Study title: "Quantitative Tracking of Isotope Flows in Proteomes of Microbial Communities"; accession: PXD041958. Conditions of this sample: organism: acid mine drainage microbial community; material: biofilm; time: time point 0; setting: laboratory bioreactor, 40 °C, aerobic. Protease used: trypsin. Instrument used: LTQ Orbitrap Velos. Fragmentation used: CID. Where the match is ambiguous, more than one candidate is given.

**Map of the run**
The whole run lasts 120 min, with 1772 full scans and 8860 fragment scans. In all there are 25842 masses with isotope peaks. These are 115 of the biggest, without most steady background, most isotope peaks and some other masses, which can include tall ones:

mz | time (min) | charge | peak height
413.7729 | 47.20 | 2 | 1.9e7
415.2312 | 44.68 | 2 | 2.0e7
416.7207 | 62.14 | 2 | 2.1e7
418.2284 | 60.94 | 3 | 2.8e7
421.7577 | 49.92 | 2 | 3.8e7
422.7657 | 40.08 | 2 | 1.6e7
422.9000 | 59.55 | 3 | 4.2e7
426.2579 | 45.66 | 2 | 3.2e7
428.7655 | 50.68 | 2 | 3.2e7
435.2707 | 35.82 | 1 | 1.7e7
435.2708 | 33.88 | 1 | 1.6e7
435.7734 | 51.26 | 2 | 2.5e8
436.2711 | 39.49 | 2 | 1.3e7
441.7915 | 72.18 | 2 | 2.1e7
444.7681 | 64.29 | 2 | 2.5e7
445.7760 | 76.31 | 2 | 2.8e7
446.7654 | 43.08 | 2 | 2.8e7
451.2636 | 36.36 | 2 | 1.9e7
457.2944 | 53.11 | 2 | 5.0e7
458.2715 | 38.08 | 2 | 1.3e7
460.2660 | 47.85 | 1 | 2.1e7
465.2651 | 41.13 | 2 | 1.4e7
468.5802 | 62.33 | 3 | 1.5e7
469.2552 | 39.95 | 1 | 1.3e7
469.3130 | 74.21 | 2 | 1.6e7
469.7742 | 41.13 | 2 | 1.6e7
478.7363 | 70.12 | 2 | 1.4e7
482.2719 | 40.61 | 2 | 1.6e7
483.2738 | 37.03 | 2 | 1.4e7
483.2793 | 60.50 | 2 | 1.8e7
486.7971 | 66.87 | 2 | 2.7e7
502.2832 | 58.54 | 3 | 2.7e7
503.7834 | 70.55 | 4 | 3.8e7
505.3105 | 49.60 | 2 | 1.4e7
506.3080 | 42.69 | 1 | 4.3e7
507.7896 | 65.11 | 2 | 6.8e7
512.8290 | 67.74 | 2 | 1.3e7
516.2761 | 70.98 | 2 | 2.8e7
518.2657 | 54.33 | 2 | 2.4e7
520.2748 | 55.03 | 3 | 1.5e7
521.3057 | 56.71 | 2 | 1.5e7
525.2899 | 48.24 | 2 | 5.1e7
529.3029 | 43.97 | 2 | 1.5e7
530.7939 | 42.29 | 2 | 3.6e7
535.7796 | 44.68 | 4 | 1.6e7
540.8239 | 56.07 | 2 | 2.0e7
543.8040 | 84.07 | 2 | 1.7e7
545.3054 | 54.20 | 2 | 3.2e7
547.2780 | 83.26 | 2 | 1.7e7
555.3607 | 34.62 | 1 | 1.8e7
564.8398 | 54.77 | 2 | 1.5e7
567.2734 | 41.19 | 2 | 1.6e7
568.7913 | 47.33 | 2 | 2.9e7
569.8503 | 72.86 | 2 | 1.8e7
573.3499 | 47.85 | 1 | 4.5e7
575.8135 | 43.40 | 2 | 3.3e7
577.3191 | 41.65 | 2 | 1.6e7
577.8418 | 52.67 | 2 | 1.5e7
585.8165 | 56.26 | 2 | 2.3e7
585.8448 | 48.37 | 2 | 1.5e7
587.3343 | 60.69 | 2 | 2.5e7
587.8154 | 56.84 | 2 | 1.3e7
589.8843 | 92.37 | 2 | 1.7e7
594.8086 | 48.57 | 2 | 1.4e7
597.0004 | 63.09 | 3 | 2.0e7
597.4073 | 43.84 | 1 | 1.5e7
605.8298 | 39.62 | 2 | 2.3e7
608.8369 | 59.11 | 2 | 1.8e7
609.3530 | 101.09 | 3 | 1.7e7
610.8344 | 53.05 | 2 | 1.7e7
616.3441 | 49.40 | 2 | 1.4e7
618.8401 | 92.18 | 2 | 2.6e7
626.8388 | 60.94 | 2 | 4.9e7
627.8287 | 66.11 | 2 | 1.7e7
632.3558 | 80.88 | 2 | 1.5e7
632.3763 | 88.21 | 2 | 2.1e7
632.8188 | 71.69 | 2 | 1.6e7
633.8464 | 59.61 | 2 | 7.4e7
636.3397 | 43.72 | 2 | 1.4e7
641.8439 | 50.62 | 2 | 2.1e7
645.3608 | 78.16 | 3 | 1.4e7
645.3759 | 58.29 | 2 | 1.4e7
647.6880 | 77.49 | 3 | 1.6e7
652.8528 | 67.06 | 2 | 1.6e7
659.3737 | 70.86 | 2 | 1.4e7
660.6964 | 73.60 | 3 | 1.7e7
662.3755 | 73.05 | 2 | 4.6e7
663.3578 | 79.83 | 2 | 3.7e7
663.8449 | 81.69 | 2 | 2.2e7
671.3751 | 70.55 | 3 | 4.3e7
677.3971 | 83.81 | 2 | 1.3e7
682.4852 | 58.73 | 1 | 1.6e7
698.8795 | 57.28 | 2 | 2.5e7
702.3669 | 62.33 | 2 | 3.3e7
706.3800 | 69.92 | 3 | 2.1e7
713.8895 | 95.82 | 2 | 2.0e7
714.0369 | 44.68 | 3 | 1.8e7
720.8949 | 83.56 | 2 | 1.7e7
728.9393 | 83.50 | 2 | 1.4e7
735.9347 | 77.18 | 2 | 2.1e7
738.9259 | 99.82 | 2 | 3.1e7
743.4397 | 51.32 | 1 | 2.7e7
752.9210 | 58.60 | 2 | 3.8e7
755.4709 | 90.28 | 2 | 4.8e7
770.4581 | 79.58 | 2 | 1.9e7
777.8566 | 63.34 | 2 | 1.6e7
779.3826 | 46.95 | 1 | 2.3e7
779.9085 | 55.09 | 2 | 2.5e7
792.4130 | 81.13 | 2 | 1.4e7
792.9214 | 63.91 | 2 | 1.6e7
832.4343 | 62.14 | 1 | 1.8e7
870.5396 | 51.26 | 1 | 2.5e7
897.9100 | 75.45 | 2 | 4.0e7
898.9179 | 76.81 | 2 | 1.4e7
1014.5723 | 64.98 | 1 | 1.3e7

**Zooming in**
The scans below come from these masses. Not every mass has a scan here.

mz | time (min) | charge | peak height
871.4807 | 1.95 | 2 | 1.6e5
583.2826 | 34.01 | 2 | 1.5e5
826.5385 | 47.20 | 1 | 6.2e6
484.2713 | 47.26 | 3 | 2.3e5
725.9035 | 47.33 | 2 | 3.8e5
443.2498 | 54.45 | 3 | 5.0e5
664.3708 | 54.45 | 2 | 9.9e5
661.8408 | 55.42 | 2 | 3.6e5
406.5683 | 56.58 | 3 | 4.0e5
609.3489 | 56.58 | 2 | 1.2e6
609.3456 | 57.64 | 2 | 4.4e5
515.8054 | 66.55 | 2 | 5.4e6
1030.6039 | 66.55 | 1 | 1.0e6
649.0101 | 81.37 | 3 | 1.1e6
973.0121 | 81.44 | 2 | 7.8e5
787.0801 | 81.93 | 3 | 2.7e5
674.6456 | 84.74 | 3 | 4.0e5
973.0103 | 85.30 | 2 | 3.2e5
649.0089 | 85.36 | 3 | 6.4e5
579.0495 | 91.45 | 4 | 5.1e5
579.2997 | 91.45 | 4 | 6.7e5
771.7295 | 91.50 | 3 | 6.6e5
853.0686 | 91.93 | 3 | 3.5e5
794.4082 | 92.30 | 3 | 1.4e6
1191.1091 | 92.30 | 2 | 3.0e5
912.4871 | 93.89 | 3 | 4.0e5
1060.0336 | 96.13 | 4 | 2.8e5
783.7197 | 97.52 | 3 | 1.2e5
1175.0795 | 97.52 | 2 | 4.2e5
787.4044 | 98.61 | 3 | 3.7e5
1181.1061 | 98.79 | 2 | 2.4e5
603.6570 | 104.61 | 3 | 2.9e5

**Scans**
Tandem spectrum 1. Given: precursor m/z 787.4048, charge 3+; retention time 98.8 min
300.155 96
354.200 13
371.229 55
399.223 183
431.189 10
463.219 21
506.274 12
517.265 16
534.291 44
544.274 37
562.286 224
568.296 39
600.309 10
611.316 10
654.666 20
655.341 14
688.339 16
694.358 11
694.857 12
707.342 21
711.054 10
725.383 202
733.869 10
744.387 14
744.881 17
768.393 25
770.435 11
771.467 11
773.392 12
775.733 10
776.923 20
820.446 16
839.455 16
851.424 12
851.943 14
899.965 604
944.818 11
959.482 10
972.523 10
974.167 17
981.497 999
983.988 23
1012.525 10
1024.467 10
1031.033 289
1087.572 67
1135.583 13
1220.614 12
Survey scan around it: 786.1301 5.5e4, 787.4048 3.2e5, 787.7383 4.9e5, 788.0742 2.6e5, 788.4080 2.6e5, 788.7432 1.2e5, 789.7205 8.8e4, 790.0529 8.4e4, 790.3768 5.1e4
Assignments:
300.155 → b3+
371.229 → a4+
399.223 → b4+
534.291 → a5+
544.274 → b5-H2O+
562.286 → b5+
694.857 → y12++
725.383 → y19+++
744.387 → y13++
768.393 → y20+++
899.965 → y16++
981.497 → y17++
1031.033 → y18++
1087.572 → y19++
Candidates:
  GELVYPDVVMVFHPQ(+0.98)VITMGK [medium]

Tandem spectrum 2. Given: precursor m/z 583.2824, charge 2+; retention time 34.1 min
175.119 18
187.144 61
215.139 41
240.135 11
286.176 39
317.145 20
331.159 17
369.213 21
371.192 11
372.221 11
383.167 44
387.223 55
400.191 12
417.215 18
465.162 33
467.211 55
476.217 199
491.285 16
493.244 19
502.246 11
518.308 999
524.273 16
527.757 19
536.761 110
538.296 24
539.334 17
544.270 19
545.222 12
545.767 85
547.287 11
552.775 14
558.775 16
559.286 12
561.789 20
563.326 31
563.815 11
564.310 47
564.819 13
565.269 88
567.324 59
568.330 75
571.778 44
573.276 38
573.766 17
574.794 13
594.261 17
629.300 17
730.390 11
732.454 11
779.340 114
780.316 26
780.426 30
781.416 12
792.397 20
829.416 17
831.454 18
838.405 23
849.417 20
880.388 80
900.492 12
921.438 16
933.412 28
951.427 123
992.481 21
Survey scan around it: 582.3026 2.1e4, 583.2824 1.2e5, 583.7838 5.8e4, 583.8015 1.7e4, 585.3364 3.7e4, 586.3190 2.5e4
Assignments:
187.144 → a2+
215.139 → b2+
286.176 → b3+
317.145 → y4+
369.213 → b4-H2O+
387.223 → b4+
467.211 → y12-H2O++
476.217 → y12++
493.244 → b12-H2O++
502.246 → b12++
536.761 → b13-H2O++
545.767 → b13++
779.340 → y10+
792.397 → b9+
849.417 → b10+
880.388 → y11+
933.412 → y12-H2O+
951.427 → y12+
Candidates:
  TLATPHGGGGPGSG [high]

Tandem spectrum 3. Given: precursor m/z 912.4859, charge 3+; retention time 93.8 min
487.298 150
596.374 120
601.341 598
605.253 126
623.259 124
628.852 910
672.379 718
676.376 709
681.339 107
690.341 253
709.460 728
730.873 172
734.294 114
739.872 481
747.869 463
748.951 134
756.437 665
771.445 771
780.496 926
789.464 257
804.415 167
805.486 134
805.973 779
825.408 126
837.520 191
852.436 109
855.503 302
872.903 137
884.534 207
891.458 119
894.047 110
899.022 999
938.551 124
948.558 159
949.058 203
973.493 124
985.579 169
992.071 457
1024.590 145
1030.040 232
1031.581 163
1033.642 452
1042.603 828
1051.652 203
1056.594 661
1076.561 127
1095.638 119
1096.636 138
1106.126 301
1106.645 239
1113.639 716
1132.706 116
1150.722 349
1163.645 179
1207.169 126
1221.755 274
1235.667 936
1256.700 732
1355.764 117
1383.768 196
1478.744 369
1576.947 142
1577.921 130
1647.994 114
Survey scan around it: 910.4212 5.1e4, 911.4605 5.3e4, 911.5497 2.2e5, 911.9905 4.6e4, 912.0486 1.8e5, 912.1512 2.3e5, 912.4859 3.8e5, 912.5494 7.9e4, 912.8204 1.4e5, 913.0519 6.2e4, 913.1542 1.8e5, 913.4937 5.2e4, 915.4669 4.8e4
Assignments:
605.253 → b6-H2O+
623.259 → b6+
628.852 → y12++
676.376 → y6+
681.339 → b13-H2O++
690.341 → b13++
730.873 → b14-H2O++
734.294 → b7-H2O+
739.872 → b14++
756.437 → y14++
771.445 → y7-H2O+
789.464 → y7+
805.973 → y15++
852.436 → b17++
855.503 → y16++
899.022 → y17++
948.558 → y18++
949.058 → y18++ isotope
973.493 → b19++
992.071 → y19++
1030.040 → b20++
1031.581 → y9+
1056.594 → y20++
1106.126 → y21++
1163.645 → y22++
1207.169 → y23++
1235.667 → y24++
1256.700 → y12+
1355.764 → y13+
1478.744 → b14+
Candidates:
  TYGSDVESVSVVRVPGALELPFVASR as its M+1 isotope [high]

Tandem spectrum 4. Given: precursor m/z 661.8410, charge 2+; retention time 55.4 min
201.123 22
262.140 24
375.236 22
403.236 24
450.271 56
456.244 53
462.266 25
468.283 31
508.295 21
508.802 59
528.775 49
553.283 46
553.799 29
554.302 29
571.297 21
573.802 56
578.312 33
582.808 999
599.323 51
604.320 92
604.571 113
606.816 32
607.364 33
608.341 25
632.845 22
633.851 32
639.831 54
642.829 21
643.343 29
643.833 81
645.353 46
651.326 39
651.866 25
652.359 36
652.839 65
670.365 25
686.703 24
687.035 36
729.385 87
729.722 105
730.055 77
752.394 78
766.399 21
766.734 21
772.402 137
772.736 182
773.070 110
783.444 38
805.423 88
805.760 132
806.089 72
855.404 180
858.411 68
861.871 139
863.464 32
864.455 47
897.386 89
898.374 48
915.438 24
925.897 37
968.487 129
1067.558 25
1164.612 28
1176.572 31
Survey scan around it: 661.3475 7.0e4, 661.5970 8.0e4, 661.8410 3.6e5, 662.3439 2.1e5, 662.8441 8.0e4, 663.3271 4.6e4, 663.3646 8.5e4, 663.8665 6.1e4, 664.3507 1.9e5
Assignments:
262.140 → y2+
450.271 → b5-H2O+
468.283 → b5+
553.283 → b6-H2O+
571.297 → b6+
573.802 → y11-H2O++
582.808 → y11++
608.341 → y5+
652.839 → parent-H2O++
752.394 → y7+
855.404 → y8+
915.438 → b10-H2O+
968.487 → y9+
1067.558 → y10+
1164.612 → y11+
1176.572 → b12+
Candidates:
  GTPVLCGSAFKN(+0.98)K [high]

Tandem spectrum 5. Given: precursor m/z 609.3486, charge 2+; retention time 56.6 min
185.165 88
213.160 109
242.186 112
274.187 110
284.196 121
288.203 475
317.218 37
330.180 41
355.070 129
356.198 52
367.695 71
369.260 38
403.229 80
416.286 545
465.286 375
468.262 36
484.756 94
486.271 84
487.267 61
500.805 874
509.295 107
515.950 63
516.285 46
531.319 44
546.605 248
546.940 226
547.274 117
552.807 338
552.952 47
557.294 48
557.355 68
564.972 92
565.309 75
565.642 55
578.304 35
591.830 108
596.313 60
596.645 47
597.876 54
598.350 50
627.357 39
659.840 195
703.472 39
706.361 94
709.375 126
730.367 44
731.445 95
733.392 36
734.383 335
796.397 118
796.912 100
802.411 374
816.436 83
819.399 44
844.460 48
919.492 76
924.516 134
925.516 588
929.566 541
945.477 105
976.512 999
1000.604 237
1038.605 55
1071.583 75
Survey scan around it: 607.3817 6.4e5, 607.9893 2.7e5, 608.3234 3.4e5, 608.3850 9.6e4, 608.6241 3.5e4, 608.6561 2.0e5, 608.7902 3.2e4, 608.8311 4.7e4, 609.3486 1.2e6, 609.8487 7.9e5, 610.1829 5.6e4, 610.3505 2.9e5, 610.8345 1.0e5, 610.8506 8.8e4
Assignments:
242.186 → b2+
317.218 → y3+
416.286 → y4+
487.267 → b5+
552.807 → y11++
802.411 → b8+
844.460 → y8-H2O+
919.492 → y9+
976.512 → y10+
1071.583 → b11+
Candidates:
  IKGGMTVDVGLK [high]

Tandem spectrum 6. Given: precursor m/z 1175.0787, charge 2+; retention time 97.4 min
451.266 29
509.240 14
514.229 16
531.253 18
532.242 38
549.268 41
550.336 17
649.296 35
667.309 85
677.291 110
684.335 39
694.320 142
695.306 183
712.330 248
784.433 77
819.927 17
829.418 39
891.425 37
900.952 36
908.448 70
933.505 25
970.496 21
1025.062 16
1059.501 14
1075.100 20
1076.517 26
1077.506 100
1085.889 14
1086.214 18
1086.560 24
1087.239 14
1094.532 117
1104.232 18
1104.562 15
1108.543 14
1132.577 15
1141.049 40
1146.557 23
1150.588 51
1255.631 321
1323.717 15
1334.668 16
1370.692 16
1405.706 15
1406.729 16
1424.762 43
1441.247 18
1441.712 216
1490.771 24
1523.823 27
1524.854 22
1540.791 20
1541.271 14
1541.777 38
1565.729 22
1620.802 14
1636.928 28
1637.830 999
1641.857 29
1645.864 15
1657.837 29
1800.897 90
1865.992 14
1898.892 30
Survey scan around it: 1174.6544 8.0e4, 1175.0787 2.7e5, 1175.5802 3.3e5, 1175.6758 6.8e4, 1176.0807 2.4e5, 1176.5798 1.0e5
Assignments:
451.266 → y3+
531.253 → b5-H2O+
532.242 → b5-NH3+
549.268 → b5+
550.336 → y4+
684.335 → a6+
694.320 → b6-H2O+
695.306 → b6-NH3+
712.330 → b6+
784.433 → y6+
891.425 → b8-NH3+
900.952 → y15++
908.448 → b8+
970.496 → y8+
1076.517 → b9-H2O+
1077.506 → b9-NH3+
1094.532 → b9+
1150.588 → y10-H2O+
1255.631 → y11+
1441.712 → y12+
1540.791 → y13+
1565.729 → b14+
1620.802 → y14-NH3+
1637.830 → y14+
1800.897 → y15+
1898.892 → b17+
Candidates:
  TGYNLYPVWSPTGESFVYLR [fairly high]

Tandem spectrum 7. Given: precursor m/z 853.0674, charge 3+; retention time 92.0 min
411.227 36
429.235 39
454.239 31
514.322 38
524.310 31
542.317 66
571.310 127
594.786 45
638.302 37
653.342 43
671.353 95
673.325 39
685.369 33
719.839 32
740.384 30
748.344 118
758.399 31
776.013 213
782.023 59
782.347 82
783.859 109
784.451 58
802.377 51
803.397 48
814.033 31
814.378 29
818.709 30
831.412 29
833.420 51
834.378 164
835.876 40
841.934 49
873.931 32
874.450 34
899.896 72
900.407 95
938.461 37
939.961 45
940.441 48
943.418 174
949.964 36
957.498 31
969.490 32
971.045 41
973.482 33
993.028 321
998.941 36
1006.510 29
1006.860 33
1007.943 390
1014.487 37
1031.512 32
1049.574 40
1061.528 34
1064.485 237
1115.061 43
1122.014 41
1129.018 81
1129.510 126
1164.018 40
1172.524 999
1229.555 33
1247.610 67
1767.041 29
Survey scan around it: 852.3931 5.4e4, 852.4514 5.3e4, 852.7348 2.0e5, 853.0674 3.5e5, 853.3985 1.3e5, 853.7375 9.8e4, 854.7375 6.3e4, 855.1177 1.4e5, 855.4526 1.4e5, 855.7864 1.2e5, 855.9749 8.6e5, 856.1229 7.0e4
Assignments:
411.227 → b4-H2O+
429.235 → b4+
514.322 → a5+
524.310 → b5-H2O+
542.317 → b5+
594.786 → y9++
638.302 → y10++
653.342 → b6-H2O+
671.353 → b6+
685.369 → y5+
719.839 → y11++
740.384 → b7-H2O+
748.344 → y12++
758.399 → b7+
782.023 → y20+++
783.859 → y13++
834.378 → y14++
899.896 → y15++
943.418 → y16++
998.941 → y17-H2O++
1007.943 → y17++
1061.528 → b10+
1064.485 → y18++
1129.018 → y19++
1129.510 → y19++ isotope
1164.018 → y20-NH3++
1172.524 → y20++
Candidates:
  VLSQ(+0.98)IESMTAGYSDMKEYFVEK as its M+1 isotope [fairly high]

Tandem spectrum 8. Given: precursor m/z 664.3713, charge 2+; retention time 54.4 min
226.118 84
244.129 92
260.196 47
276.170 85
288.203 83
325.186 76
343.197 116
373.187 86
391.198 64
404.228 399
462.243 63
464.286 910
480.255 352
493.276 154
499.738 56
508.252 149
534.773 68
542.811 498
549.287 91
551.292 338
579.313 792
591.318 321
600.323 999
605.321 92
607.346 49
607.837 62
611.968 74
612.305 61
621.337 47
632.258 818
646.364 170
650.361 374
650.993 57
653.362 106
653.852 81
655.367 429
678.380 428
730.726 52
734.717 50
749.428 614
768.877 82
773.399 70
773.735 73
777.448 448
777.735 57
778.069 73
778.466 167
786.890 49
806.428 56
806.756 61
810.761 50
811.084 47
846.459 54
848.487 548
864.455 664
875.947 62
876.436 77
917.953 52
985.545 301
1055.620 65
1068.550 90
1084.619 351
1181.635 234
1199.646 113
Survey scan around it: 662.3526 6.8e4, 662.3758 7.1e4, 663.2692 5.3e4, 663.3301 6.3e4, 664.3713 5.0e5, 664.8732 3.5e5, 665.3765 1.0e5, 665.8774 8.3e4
Assignments:
226.118 → b2-H2O+
244.129 → b2+
260.196 → y2+
325.186 → b3-H2O+
343.197 → b3+
462.243 → b4-H2O+
464.286 → y4+
480.255 → b4+
493.276 → y9++
534.773 → b10++
542.811 → y10++
551.292 → b5+
579.313 → y5+
591.318 → b11++
600.323 → y11++
650.361 → b6+
655.367 → parent-H2O++
678.380 → y6+
749.428 → b7+
777.448 → y7+
848.487 → y8+
864.455 → b8+
985.545 → y9+
1068.550 → b10+
1084.619 → y10+
1181.635 → b11+
1199.646 → y11+
Candidates:
  KDVHAVVDGFLK [high]

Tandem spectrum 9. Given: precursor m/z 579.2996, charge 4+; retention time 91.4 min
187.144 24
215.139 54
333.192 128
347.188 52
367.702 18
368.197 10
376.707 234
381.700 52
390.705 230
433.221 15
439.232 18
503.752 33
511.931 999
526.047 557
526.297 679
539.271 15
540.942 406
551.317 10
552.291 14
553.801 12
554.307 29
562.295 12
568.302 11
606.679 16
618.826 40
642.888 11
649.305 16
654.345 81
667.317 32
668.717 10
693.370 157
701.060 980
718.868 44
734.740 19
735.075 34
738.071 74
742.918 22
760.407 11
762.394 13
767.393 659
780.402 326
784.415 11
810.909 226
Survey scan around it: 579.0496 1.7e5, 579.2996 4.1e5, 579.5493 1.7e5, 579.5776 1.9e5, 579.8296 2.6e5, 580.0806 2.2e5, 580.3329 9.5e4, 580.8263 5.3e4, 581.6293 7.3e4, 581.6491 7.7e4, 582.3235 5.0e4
Assignments:
347.188 → b5++
381.700 → b6-H2O++
390.705 → b6++
433.221 → b3+
439.232 → b7++
503.752 → b8++
511.931 → y14+++
539.271 → b9++
540.942 → y15+++
554.307 → y10++
618.826 → y11++
654.345 → y12++
693.370 → b5+
718.868 → y13++
762.394 → b6-H2O+
767.393 → y14++
780.402 → b6+
810.909 → y15++
Candidates:
  FREFISPEAQ(+0.98)SFLDGLAEKK as its M+1 isotope [fairly high]

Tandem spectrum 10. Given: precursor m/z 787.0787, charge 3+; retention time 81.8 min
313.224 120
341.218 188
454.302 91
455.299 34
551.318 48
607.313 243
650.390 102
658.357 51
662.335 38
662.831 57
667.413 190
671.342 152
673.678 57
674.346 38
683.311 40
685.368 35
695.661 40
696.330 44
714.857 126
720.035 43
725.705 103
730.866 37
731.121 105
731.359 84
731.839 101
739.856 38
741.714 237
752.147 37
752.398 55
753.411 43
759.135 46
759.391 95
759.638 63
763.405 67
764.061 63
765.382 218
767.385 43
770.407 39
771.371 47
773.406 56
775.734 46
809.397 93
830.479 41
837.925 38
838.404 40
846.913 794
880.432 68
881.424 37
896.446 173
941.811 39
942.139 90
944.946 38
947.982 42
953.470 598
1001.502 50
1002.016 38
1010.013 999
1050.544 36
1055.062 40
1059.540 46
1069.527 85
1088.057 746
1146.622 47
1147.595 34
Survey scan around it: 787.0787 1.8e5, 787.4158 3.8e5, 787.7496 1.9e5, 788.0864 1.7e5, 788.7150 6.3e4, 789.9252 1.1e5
Assignments:
313.224 → a4+
341.218 → b4+
454.302 → b5+
551.318 → b6-NH3+
607.313 → y10++
650.390 → b7-NH3+
662.335 → y11-H2O++
662.831 → y11-NH3++
667.413 → b7+
671.342 → y11++
714.857 → y12++
725.705 → y19+++
763.405 → y20+++
765.382 → y13++
830.479 → b8+
838.404 → y14-NH3++
846.913 → y14++
896.446 → y15++
953.470 → y16++
1001.502 → y17-NH3++
1010.013 → y17++
1059.540 → y18++
1088.057 → y19++
1146.622 → b11+
Candidates:
  AIGVINVYTSQPHLFSQDEIK [high]

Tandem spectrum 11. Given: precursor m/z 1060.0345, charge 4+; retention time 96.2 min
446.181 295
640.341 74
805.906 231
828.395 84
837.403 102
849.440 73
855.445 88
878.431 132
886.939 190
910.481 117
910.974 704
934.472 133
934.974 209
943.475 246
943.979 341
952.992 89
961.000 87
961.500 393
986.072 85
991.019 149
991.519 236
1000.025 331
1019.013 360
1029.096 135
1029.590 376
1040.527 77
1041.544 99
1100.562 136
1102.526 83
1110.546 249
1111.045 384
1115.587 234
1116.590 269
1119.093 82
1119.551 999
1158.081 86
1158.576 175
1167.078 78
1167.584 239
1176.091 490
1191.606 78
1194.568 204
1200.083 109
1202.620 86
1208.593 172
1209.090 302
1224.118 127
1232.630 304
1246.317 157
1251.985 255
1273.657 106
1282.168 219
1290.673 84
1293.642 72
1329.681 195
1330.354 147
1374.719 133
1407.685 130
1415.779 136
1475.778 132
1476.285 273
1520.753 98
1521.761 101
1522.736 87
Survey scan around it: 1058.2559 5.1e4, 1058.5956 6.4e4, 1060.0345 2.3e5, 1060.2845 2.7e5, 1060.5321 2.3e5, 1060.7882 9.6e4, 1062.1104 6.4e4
Assignments:
805.906 → y13++
828.395 → b15-H2O++
837.403 → b15++
878.431 → b16-NH3++
886.939 → b16++
910.974 → y15++
934.472 → b17-H2O++
934.974 → b17-NH3++
943.475 → b17++
943.979 → b17++ isotope
952.992 → y16-NH3++
961.500 → y16++
991.019 → b18-H2O++
991.519 → b18-H2O++ isotope
1000.025 → b18++
1019.013 → y17++
1100.562 → b20++
1110.546 → y19-H2O++
1111.045 → y19-NH3++
1119.551 → y19++
1158.081 → b21++
1158.576 → b21++ isotope
1167.078 → y20-H2O++
1167.584 → y20-NH3++
1176.091 → y20++
1200.083 → b22-NH3++
1208.593 → b22++
1209.090 → b22++ isotope
1224.118 → y21-NH3++
1232.630 → y21++
1251.985 → y33+++
1273.657 → y22-NH3++
1282.168 → y22++
Candidates:
  SYTMPFYSGLKQNGVVLINSDTPIPLQ(+0.98)PDEVRELEER as its M+1 isotope [fairly high]

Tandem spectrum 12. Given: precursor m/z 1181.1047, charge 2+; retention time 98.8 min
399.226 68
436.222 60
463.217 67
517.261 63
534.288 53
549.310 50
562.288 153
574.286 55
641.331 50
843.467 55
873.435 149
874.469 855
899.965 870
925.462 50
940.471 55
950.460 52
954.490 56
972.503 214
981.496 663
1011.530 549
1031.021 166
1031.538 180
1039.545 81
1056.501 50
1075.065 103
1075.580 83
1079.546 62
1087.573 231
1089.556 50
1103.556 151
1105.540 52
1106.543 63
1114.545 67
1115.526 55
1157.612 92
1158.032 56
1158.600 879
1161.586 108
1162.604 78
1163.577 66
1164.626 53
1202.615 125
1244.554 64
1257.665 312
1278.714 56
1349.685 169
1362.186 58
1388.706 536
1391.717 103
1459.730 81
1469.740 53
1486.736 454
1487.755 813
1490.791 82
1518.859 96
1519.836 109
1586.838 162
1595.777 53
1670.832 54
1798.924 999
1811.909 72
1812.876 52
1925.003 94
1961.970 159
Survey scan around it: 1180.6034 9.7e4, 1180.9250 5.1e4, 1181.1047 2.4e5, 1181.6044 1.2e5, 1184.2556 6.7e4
Assignments:
399.226 → b4+
436.222 → y4+
549.310 → y5+
562.288 → b5+
641.331 → b6-H2O+
873.435 → b8+
874.469 → y8+
899.965 → y16++
954.490 → b9-H2O+
972.503 → b9+
981.496 → y17++
1011.530 → y9+
1031.021 → y18++
1087.573 → y19++
1103.556 → b10+
1158.600 → y10+
1202.615 → b11+
1257.665 → y11+
1349.685 → b12+
1388.706 → y12+
1486.736 → b13+
1586.838 → y14+
1798.924 → y16+
1811.909 → b16+
1925.003 → b17+
1961.970 → y17+
Candidates:
  GELVYPDVVMVFHPQ(+0.98)VITMGK as its M+1 isotope [fairly high]

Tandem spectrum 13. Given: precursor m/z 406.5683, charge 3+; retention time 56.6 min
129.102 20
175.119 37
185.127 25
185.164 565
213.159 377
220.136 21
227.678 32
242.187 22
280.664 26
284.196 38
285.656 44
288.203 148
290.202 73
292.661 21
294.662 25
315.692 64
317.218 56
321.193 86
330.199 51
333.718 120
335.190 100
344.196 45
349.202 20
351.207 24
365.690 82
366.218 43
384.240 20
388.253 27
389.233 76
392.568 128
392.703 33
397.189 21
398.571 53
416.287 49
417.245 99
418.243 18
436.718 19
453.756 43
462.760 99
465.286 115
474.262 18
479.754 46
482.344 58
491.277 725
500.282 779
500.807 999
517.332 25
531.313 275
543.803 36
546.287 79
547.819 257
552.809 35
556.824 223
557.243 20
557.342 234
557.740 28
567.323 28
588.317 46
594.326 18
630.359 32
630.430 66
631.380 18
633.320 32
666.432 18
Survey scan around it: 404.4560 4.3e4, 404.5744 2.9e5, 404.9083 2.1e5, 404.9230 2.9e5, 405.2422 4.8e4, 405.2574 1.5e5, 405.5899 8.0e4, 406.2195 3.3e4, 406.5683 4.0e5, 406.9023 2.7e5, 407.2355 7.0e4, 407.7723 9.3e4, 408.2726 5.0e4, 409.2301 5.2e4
The same neutral mass as scan 5, at another charge and at about the same time. The peaks in common include that scan's b2+, y3+, y4+ and y11++.
Assignments:
129.102 → y1-H2O+
242.187 → b2+
285.656 → b6-H2O++
294.662 → b6++
315.692 → y6++
317.218 → y3+
335.190 → b7-H2O++
344.196 → b7++
366.218 → y7++
392.703 → b8-H2O++
416.287 → y4+
479.754 → b10++
531.313 → y5+
543.803 → y11-H2O++
552.809 → y11++
588.317 → b6+
Candidates:
  IKGGMTVDVGLK [fairly high]

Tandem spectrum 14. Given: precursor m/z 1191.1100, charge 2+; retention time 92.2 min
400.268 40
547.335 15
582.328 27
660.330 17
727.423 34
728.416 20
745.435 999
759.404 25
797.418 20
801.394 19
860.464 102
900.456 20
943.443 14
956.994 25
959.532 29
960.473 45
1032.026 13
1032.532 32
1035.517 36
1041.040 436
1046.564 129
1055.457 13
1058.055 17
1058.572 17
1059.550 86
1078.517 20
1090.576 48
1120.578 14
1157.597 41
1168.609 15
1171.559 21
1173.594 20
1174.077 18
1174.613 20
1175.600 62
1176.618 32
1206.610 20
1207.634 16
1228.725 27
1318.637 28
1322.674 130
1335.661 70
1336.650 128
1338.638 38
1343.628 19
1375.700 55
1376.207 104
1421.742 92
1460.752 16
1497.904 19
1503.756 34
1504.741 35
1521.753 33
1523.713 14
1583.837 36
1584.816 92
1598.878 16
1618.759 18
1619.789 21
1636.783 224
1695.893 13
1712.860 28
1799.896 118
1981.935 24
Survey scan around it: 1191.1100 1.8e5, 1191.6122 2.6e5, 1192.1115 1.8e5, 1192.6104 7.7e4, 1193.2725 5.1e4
Assignments:
400.268 → y3+
547.335 → y4+
582.328 → b6+
727.423 → y6-H2O+
728.416 → y6-NH3+
745.435 → y6+
797.418 → b8+
860.464 → y7+
900.456 → y15++
943.443 → b9-NH3+
956.994 → y16++
959.532 → y8+
960.473 → b9+
1032.026 → y18-H2O++
1032.532 → y18-NH3++
1041.040 → y18++
1046.564 → y9+
1059.550 → b10+
1090.576 → y19++
1157.597 → y10-H2O+
1175.600 → y10+
1206.610 → b11+
1318.637 → b12-NH3+
1322.674 → y11+
1335.661 → b12+
1421.742 → y12+
1503.756 → b14-H2O+
1504.741 → b14-NH3+
1521.753 → b14+
1584.816 → y13+
1618.759 → b15-H2O+
1636.783 → b15+
1712.860 → y14+
1799.896 → y15+
1981.935 → b18+
Candidates:
  SNVPAISQYVFESVDPTFPKR [high]

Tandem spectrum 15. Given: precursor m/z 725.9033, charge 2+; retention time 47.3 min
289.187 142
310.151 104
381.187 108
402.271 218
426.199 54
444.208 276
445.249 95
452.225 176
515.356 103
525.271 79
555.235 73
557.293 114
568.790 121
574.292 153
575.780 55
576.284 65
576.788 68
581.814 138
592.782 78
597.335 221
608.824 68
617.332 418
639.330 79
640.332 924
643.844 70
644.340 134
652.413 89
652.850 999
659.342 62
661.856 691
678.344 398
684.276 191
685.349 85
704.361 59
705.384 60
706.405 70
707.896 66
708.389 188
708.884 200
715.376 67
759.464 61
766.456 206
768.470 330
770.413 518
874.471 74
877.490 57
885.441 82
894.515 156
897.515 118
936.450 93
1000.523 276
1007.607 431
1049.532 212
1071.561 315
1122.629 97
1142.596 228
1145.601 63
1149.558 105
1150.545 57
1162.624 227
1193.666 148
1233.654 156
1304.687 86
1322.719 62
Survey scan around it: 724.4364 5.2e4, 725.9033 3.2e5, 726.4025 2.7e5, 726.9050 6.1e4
Assignments:
289.187 → y3+
402.271 → y4+
426.199 → b4-H2O+
444.208 → b4+
515.356 → y5+
525.271 → b9++
557.293 → b5+
581.814 → b10++
597.335 → y11++
608.824 → b11-NH3++
617.332 → b11++
643.844 → b12-H2O++
644.340 → b12-NH3++
652.413 → y6+
652.850 → b12++
661.856 → y12++
685.349 → b6+
766.456 → y7+
877.490 → y8-NH3+
894.515 → y8+
936.450 → b8+
1007.607 → y9+
1049.532 → b9+
1122.629 → y10+
1145.601 → b10-NH3+
1162.624 → b10+
1193.666 → y11+
1233.654 → b11+
1304.687 → b12+
Candidates:
  KEADLQNHILAAK [high]

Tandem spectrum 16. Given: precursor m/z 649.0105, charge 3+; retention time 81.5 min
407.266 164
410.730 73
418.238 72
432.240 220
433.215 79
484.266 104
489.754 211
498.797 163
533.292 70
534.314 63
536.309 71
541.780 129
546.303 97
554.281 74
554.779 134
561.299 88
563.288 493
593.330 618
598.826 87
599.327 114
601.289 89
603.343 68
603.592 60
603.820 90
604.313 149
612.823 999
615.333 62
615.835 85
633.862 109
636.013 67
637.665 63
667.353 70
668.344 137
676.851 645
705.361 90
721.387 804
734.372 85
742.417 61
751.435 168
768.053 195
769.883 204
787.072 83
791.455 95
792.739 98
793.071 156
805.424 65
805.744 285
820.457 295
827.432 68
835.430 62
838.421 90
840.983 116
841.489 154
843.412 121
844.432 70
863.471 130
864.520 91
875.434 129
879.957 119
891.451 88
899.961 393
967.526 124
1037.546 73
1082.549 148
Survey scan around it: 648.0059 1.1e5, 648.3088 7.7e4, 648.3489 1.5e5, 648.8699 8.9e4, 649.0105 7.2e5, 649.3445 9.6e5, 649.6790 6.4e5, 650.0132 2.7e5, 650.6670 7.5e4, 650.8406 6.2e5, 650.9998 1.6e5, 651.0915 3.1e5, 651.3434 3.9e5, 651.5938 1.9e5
Assignments:
407.266 → y3+
410.730 → y7++
432.240 → b8++
484.266 → y8++
489.754 → b9++
536.309 → y4+
541.780 → y9++
554.281 → b10-H2O++
554.779 → b10-NH3++
563.288 → b10++
593.330 → y5+
603.820 → b11-H2O++
604.313 → b11-NH3++
612.823 → b11++
667.353 → b6+
668.344 → y12++
676.851 → b12++
705.361 → b13++
721.387 → y6+
769.883 → b14++
820.457 → y7+
838.421 → y15++
843.412 → b15++
863.471 → b8+
891.451 → b16-NH3++
899.961 → b16++
967.526 → y8+
1082.549 → y9+
Candidates:
  LRPENGPVDFVQGQ(+0.98)FLK [high]

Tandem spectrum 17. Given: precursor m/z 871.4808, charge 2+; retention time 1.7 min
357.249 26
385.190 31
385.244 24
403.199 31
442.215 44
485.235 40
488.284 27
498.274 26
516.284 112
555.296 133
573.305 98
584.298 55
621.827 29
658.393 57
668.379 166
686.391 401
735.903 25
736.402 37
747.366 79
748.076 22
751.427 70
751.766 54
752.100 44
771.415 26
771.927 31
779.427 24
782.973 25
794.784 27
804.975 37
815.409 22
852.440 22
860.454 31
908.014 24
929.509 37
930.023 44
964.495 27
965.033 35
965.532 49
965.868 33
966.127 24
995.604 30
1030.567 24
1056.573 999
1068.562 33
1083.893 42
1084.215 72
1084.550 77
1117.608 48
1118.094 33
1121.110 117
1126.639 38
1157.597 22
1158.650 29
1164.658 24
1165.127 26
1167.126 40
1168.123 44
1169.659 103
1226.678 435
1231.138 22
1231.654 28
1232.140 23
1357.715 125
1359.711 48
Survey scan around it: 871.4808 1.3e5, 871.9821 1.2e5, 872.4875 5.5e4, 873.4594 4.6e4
Assignments:
357.249 → a4+
385.244 → b4+
403.199 → int(SALM)
485.235 → y4+
498.274 → b5-H2O+
516.284 → b5+
555.296 → b6-H2O+
573.305 → b6+
584.298 → y5+
658.393 → a7+
668.379 → b7-H2O+
686.391 → b7+
735.903 → y13++
736.402 → y13++ isotope
747.366 → y6+
771.415 → y14++
860.454 → y7+
995.604 → b10+
1056.573 → y9+
1158.650 → b11+
1169.659 → y10+
1226.678 → y11+
1357.715 → y12+
Candidates:
  LSALMGLPVLYVLTHD [high]

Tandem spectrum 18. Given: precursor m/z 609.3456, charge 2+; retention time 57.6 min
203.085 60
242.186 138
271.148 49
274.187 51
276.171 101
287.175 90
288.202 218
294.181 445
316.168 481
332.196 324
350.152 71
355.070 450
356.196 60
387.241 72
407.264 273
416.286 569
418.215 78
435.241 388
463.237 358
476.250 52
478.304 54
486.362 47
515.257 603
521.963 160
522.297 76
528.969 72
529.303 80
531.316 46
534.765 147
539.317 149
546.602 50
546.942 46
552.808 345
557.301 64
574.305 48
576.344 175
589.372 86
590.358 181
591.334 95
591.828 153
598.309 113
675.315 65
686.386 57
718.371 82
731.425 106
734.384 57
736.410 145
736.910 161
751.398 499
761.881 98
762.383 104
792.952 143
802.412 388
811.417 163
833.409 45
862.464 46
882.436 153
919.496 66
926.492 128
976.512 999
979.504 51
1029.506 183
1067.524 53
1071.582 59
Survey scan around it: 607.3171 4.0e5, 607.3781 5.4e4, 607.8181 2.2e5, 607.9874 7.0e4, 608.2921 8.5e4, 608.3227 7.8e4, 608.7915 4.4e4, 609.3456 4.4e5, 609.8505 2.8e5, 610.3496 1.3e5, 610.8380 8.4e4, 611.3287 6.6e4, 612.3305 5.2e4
The same precursor as scan 5. The peaks in common include that scan's b2+, b8+, b11+, y4+, y9+, y10+ and y11++.
Assignments:
242.186 → b2+
416.286 → y4+
531.316 → y5+
552.808 → y11++
731.425 → y7+
802.412 → b8+
862.464 → y8+
919.496 → y9+
976.512 → y10+
1071.582 → b11+
Candidates:
  IKGGMTVDVGLK [fairly high]

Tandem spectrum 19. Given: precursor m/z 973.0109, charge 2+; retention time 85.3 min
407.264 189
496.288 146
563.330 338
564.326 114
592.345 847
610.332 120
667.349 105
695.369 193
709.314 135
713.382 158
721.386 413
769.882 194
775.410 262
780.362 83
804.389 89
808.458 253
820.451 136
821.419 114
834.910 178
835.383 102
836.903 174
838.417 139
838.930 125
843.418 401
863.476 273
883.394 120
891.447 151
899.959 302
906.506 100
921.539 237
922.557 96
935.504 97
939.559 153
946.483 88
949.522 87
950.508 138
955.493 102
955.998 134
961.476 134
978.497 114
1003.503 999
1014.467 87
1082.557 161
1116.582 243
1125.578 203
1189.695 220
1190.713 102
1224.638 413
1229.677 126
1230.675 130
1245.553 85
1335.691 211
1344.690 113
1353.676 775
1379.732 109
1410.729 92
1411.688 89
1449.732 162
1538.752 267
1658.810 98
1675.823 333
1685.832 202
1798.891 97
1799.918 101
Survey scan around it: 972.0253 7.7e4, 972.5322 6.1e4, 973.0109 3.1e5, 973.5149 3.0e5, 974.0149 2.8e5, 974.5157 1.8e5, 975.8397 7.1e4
Same neutral mass as scan 16, in a different charge state, but 4 min later. A modification may sit on another residue here, which would move the fragments between the two sites. Shared peaks include scan 16's b14++, b15++, b16++, y3+, y6+, y7+, y9+ and y15++.
Assignments:
407.264 → y3+
496.288 → b4+
592.345 → y5+
610.332 → b5+
667.349 → b6+
721.386 → y6+
769.882 → b14++
820.451 → y7+
834.910 → b15-NH3++
838.417 → y15++
843.418 → b15++
863.476 → b8+
891.447 → b16-NH3++
899.959 → b16++
950.508 → y8-NH3+
961.476 → b9-NH3+
978.497 → b9+
1082.557 → y9+
1125.578 → b10+
1224.638 → b11+
1335.691 → y12+
1353.676 → b12+
1449.732 → y13+
1538.752 → b14+
1658.810 → y15-NH3+
1675.823 → y15+
1685.832 → b15+
1798.891 → b16+
Candidates:
  LRPENGPVDFVQ(+0.98)GQFLK [high]

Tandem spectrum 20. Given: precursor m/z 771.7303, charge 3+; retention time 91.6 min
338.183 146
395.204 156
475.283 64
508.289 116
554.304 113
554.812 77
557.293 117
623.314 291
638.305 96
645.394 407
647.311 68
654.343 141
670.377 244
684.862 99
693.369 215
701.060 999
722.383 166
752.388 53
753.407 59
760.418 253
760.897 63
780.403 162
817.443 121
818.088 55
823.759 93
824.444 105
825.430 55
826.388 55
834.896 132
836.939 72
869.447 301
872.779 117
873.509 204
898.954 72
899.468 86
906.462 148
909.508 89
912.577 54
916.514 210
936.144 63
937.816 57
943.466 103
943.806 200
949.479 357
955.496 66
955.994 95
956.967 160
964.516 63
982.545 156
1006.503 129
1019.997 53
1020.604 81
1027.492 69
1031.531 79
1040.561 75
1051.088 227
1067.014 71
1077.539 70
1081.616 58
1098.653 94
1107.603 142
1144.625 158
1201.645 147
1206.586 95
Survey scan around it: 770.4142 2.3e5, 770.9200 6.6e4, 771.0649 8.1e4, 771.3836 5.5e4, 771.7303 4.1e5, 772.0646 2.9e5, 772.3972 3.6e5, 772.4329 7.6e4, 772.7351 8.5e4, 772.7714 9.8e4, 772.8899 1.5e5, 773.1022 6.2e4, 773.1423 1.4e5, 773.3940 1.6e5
Assignments:
338.183 → b5-H2O++
475.283 → y4+
554.304 → y10++
638.305 → b11-H2O++
645.394 → y6+
647.311 → b11++
654.343 → y12++
693.369 → b5+
760.418 → y7+
780.403 → b6+
826.388 → b14-NH3++
834.896 → b14++
873.509 → y8+
1006.503 → b8+
1019.997 → b18++
1077.539 → b9+
1107.603 → y10+
1206.586 → b10+
Candidates:
  FREFISPEAQ(+0.98)SFLDGLAEKK [high]

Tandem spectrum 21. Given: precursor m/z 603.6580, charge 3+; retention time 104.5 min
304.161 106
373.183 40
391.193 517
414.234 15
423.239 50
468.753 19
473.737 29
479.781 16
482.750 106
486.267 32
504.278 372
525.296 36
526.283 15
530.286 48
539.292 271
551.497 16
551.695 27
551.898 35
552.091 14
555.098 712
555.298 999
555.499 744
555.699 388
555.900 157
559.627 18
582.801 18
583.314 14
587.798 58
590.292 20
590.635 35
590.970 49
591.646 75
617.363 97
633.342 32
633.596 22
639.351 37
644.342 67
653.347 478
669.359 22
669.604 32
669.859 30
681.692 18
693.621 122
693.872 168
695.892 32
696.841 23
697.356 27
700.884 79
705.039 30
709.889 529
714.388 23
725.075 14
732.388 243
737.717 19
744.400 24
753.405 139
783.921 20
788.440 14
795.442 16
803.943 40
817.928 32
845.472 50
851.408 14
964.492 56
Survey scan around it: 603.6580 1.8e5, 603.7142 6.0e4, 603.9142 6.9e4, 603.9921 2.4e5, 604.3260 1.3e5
Assignments:
304.161 → y2+
373.183 → y3-H2O+
391.193 → y3+
414.234 → y7-H2O++
423.239 → y7++
479.781 → y8++
482.750 → b9++
486.267 → y4-H2O+
504.278 → y4+
530.286 → b10-H2O++
539.292 → b10++
587.798 → b11-H2O++
617.363 → y5+
644.342 → b12-H2O++
653.347 → b12++
700.884 → b13-H2O++
709.889 → b13++
732.388 → y6+
744.400 → b14-H2O++
753.405 → b14++
803.943 → y14++
817.928 → b15++
845.472 → y7+
851.408 → b8+
964.492 → b9+
Candidates:
  AMEAHLPTLLDLLSER [high]

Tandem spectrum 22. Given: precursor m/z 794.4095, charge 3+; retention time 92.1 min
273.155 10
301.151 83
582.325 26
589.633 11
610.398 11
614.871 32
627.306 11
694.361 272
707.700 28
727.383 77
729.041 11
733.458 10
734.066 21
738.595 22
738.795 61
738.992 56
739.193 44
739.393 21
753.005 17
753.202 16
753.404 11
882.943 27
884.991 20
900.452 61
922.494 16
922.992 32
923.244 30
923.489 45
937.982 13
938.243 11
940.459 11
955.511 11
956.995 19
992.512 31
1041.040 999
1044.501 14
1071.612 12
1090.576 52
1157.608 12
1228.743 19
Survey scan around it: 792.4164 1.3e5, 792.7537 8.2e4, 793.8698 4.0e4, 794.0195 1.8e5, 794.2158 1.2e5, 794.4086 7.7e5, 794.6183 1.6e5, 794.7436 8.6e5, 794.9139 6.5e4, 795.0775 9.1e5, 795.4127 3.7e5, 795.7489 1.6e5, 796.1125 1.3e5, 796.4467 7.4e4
Same neutral mass as scan 14, at another charge and at about the same time. Recurring here: scan 14's b6+, y15++, y16++, y18++ and y19++.
Assignments:
273.155 → a3+
301.151 → b3+
582.325 → b6+
694.361 → y18+++
727.383 → y19+++
900.452 → y15++
956.995 → y16++
992.512 → y17++
1041.040 → y18++
1090.576 → y19++
Candidates:
  SNVPAISQYVFESVDPTFPKR [fairly high]

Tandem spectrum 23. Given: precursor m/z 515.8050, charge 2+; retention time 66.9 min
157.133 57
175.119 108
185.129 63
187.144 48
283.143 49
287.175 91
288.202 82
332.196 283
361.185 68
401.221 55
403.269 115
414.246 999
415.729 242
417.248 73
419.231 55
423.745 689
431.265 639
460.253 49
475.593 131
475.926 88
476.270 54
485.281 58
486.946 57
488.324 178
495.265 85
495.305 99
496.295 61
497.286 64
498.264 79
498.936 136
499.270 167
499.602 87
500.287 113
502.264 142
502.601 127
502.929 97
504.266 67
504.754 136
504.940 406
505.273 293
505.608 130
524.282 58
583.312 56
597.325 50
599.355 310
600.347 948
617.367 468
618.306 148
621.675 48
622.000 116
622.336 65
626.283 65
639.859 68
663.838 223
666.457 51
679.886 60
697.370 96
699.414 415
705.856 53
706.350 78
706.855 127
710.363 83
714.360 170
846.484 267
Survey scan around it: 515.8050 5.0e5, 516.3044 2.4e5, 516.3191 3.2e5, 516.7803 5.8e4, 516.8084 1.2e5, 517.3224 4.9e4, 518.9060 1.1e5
Assignments:
157.133 → a2+
175.119 → y1+
185.129 → b2+
332.196 → b3+
403.269 → a4+
414.246 → y4+
423.745 → y8++
431.265 → b4+
500.287 → b5-H2O+
599.355 → b6-H2O+
600.347 → y6+
617.367 → b6+
699.414 → y7+
846.484 → y8+
Candidates:
  ALFVSVPAAR [high]

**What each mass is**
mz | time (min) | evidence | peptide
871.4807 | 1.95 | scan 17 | LSALMGLPVLYVLTHD
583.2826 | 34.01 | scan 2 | TLATPHGGGGPGSG
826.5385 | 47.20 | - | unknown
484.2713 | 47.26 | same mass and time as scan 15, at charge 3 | KEADLQNHILAAK
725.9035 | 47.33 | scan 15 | KEADLQNHILAAK
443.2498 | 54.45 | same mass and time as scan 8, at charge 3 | KDVHAVVDGFLK
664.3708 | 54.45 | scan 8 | KDVHAVVDGFLK
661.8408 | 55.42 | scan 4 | GTPVLCGSAFKN(+0.98)K
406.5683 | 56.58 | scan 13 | IKGGMTVDVGLK
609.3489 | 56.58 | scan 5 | IKGGMTVDVGLK
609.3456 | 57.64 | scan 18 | IKGGMTVDVGLK
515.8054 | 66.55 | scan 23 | ALFVSVPAAR
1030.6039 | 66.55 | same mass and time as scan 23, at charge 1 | ALFVSVPAAR
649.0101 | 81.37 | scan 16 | LRPENGPVDFVQGQ(+0.98)FLK
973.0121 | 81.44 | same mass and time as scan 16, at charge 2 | LRPENGPVDFVQGQ(+0.98)FLK
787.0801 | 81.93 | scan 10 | AIGVINVYTSQPHLFSQDEIK
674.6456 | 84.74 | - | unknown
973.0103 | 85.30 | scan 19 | LRPENGPVDFVQ(+0.98)GQFLK
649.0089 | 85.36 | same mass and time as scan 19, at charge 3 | LRPENGPVDFVQ(+0.98)GQFLK
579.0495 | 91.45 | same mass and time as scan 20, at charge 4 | FREFISPEAQ(+0.98)SFLDGLAEKK
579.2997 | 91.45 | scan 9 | FREFISPEAQ(+0.98)SFLDGLAEKK as its M+1 isotope
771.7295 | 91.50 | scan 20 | FREFISPEAQ(+0.98)SFLDGLAEKK
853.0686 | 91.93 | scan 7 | VLSQ(+0.98)IESMTAGYSDMKEYFVEK as its M+1 isotope
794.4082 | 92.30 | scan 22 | SNVPAISQYVFESVDPTFPKR
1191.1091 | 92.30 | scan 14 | SNVPAISQYVFESVDPTFPKR
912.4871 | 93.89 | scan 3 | TYGSDVESVSVVRVPGALELPFVASR as its M+1 isotope
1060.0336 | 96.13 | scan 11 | SYTMPFYSGLKQNGVVLINSDTPIPLQ(+0.98)PDEVRELEER as its M+1 isotope
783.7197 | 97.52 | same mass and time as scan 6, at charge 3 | TGYNLYPVWSPTGESFVYLR
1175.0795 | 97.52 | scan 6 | TGYNLYPVWSPTGESFVYLR
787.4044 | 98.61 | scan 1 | GELVYPDVVMVFHPQ(+0.98)VITMGK (uncertain)
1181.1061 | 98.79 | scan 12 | GELVYPDVVMVFHPQ(+0.98)VITMGK as its M+1 isotope
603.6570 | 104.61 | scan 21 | AMEAHLPTLLDLLSER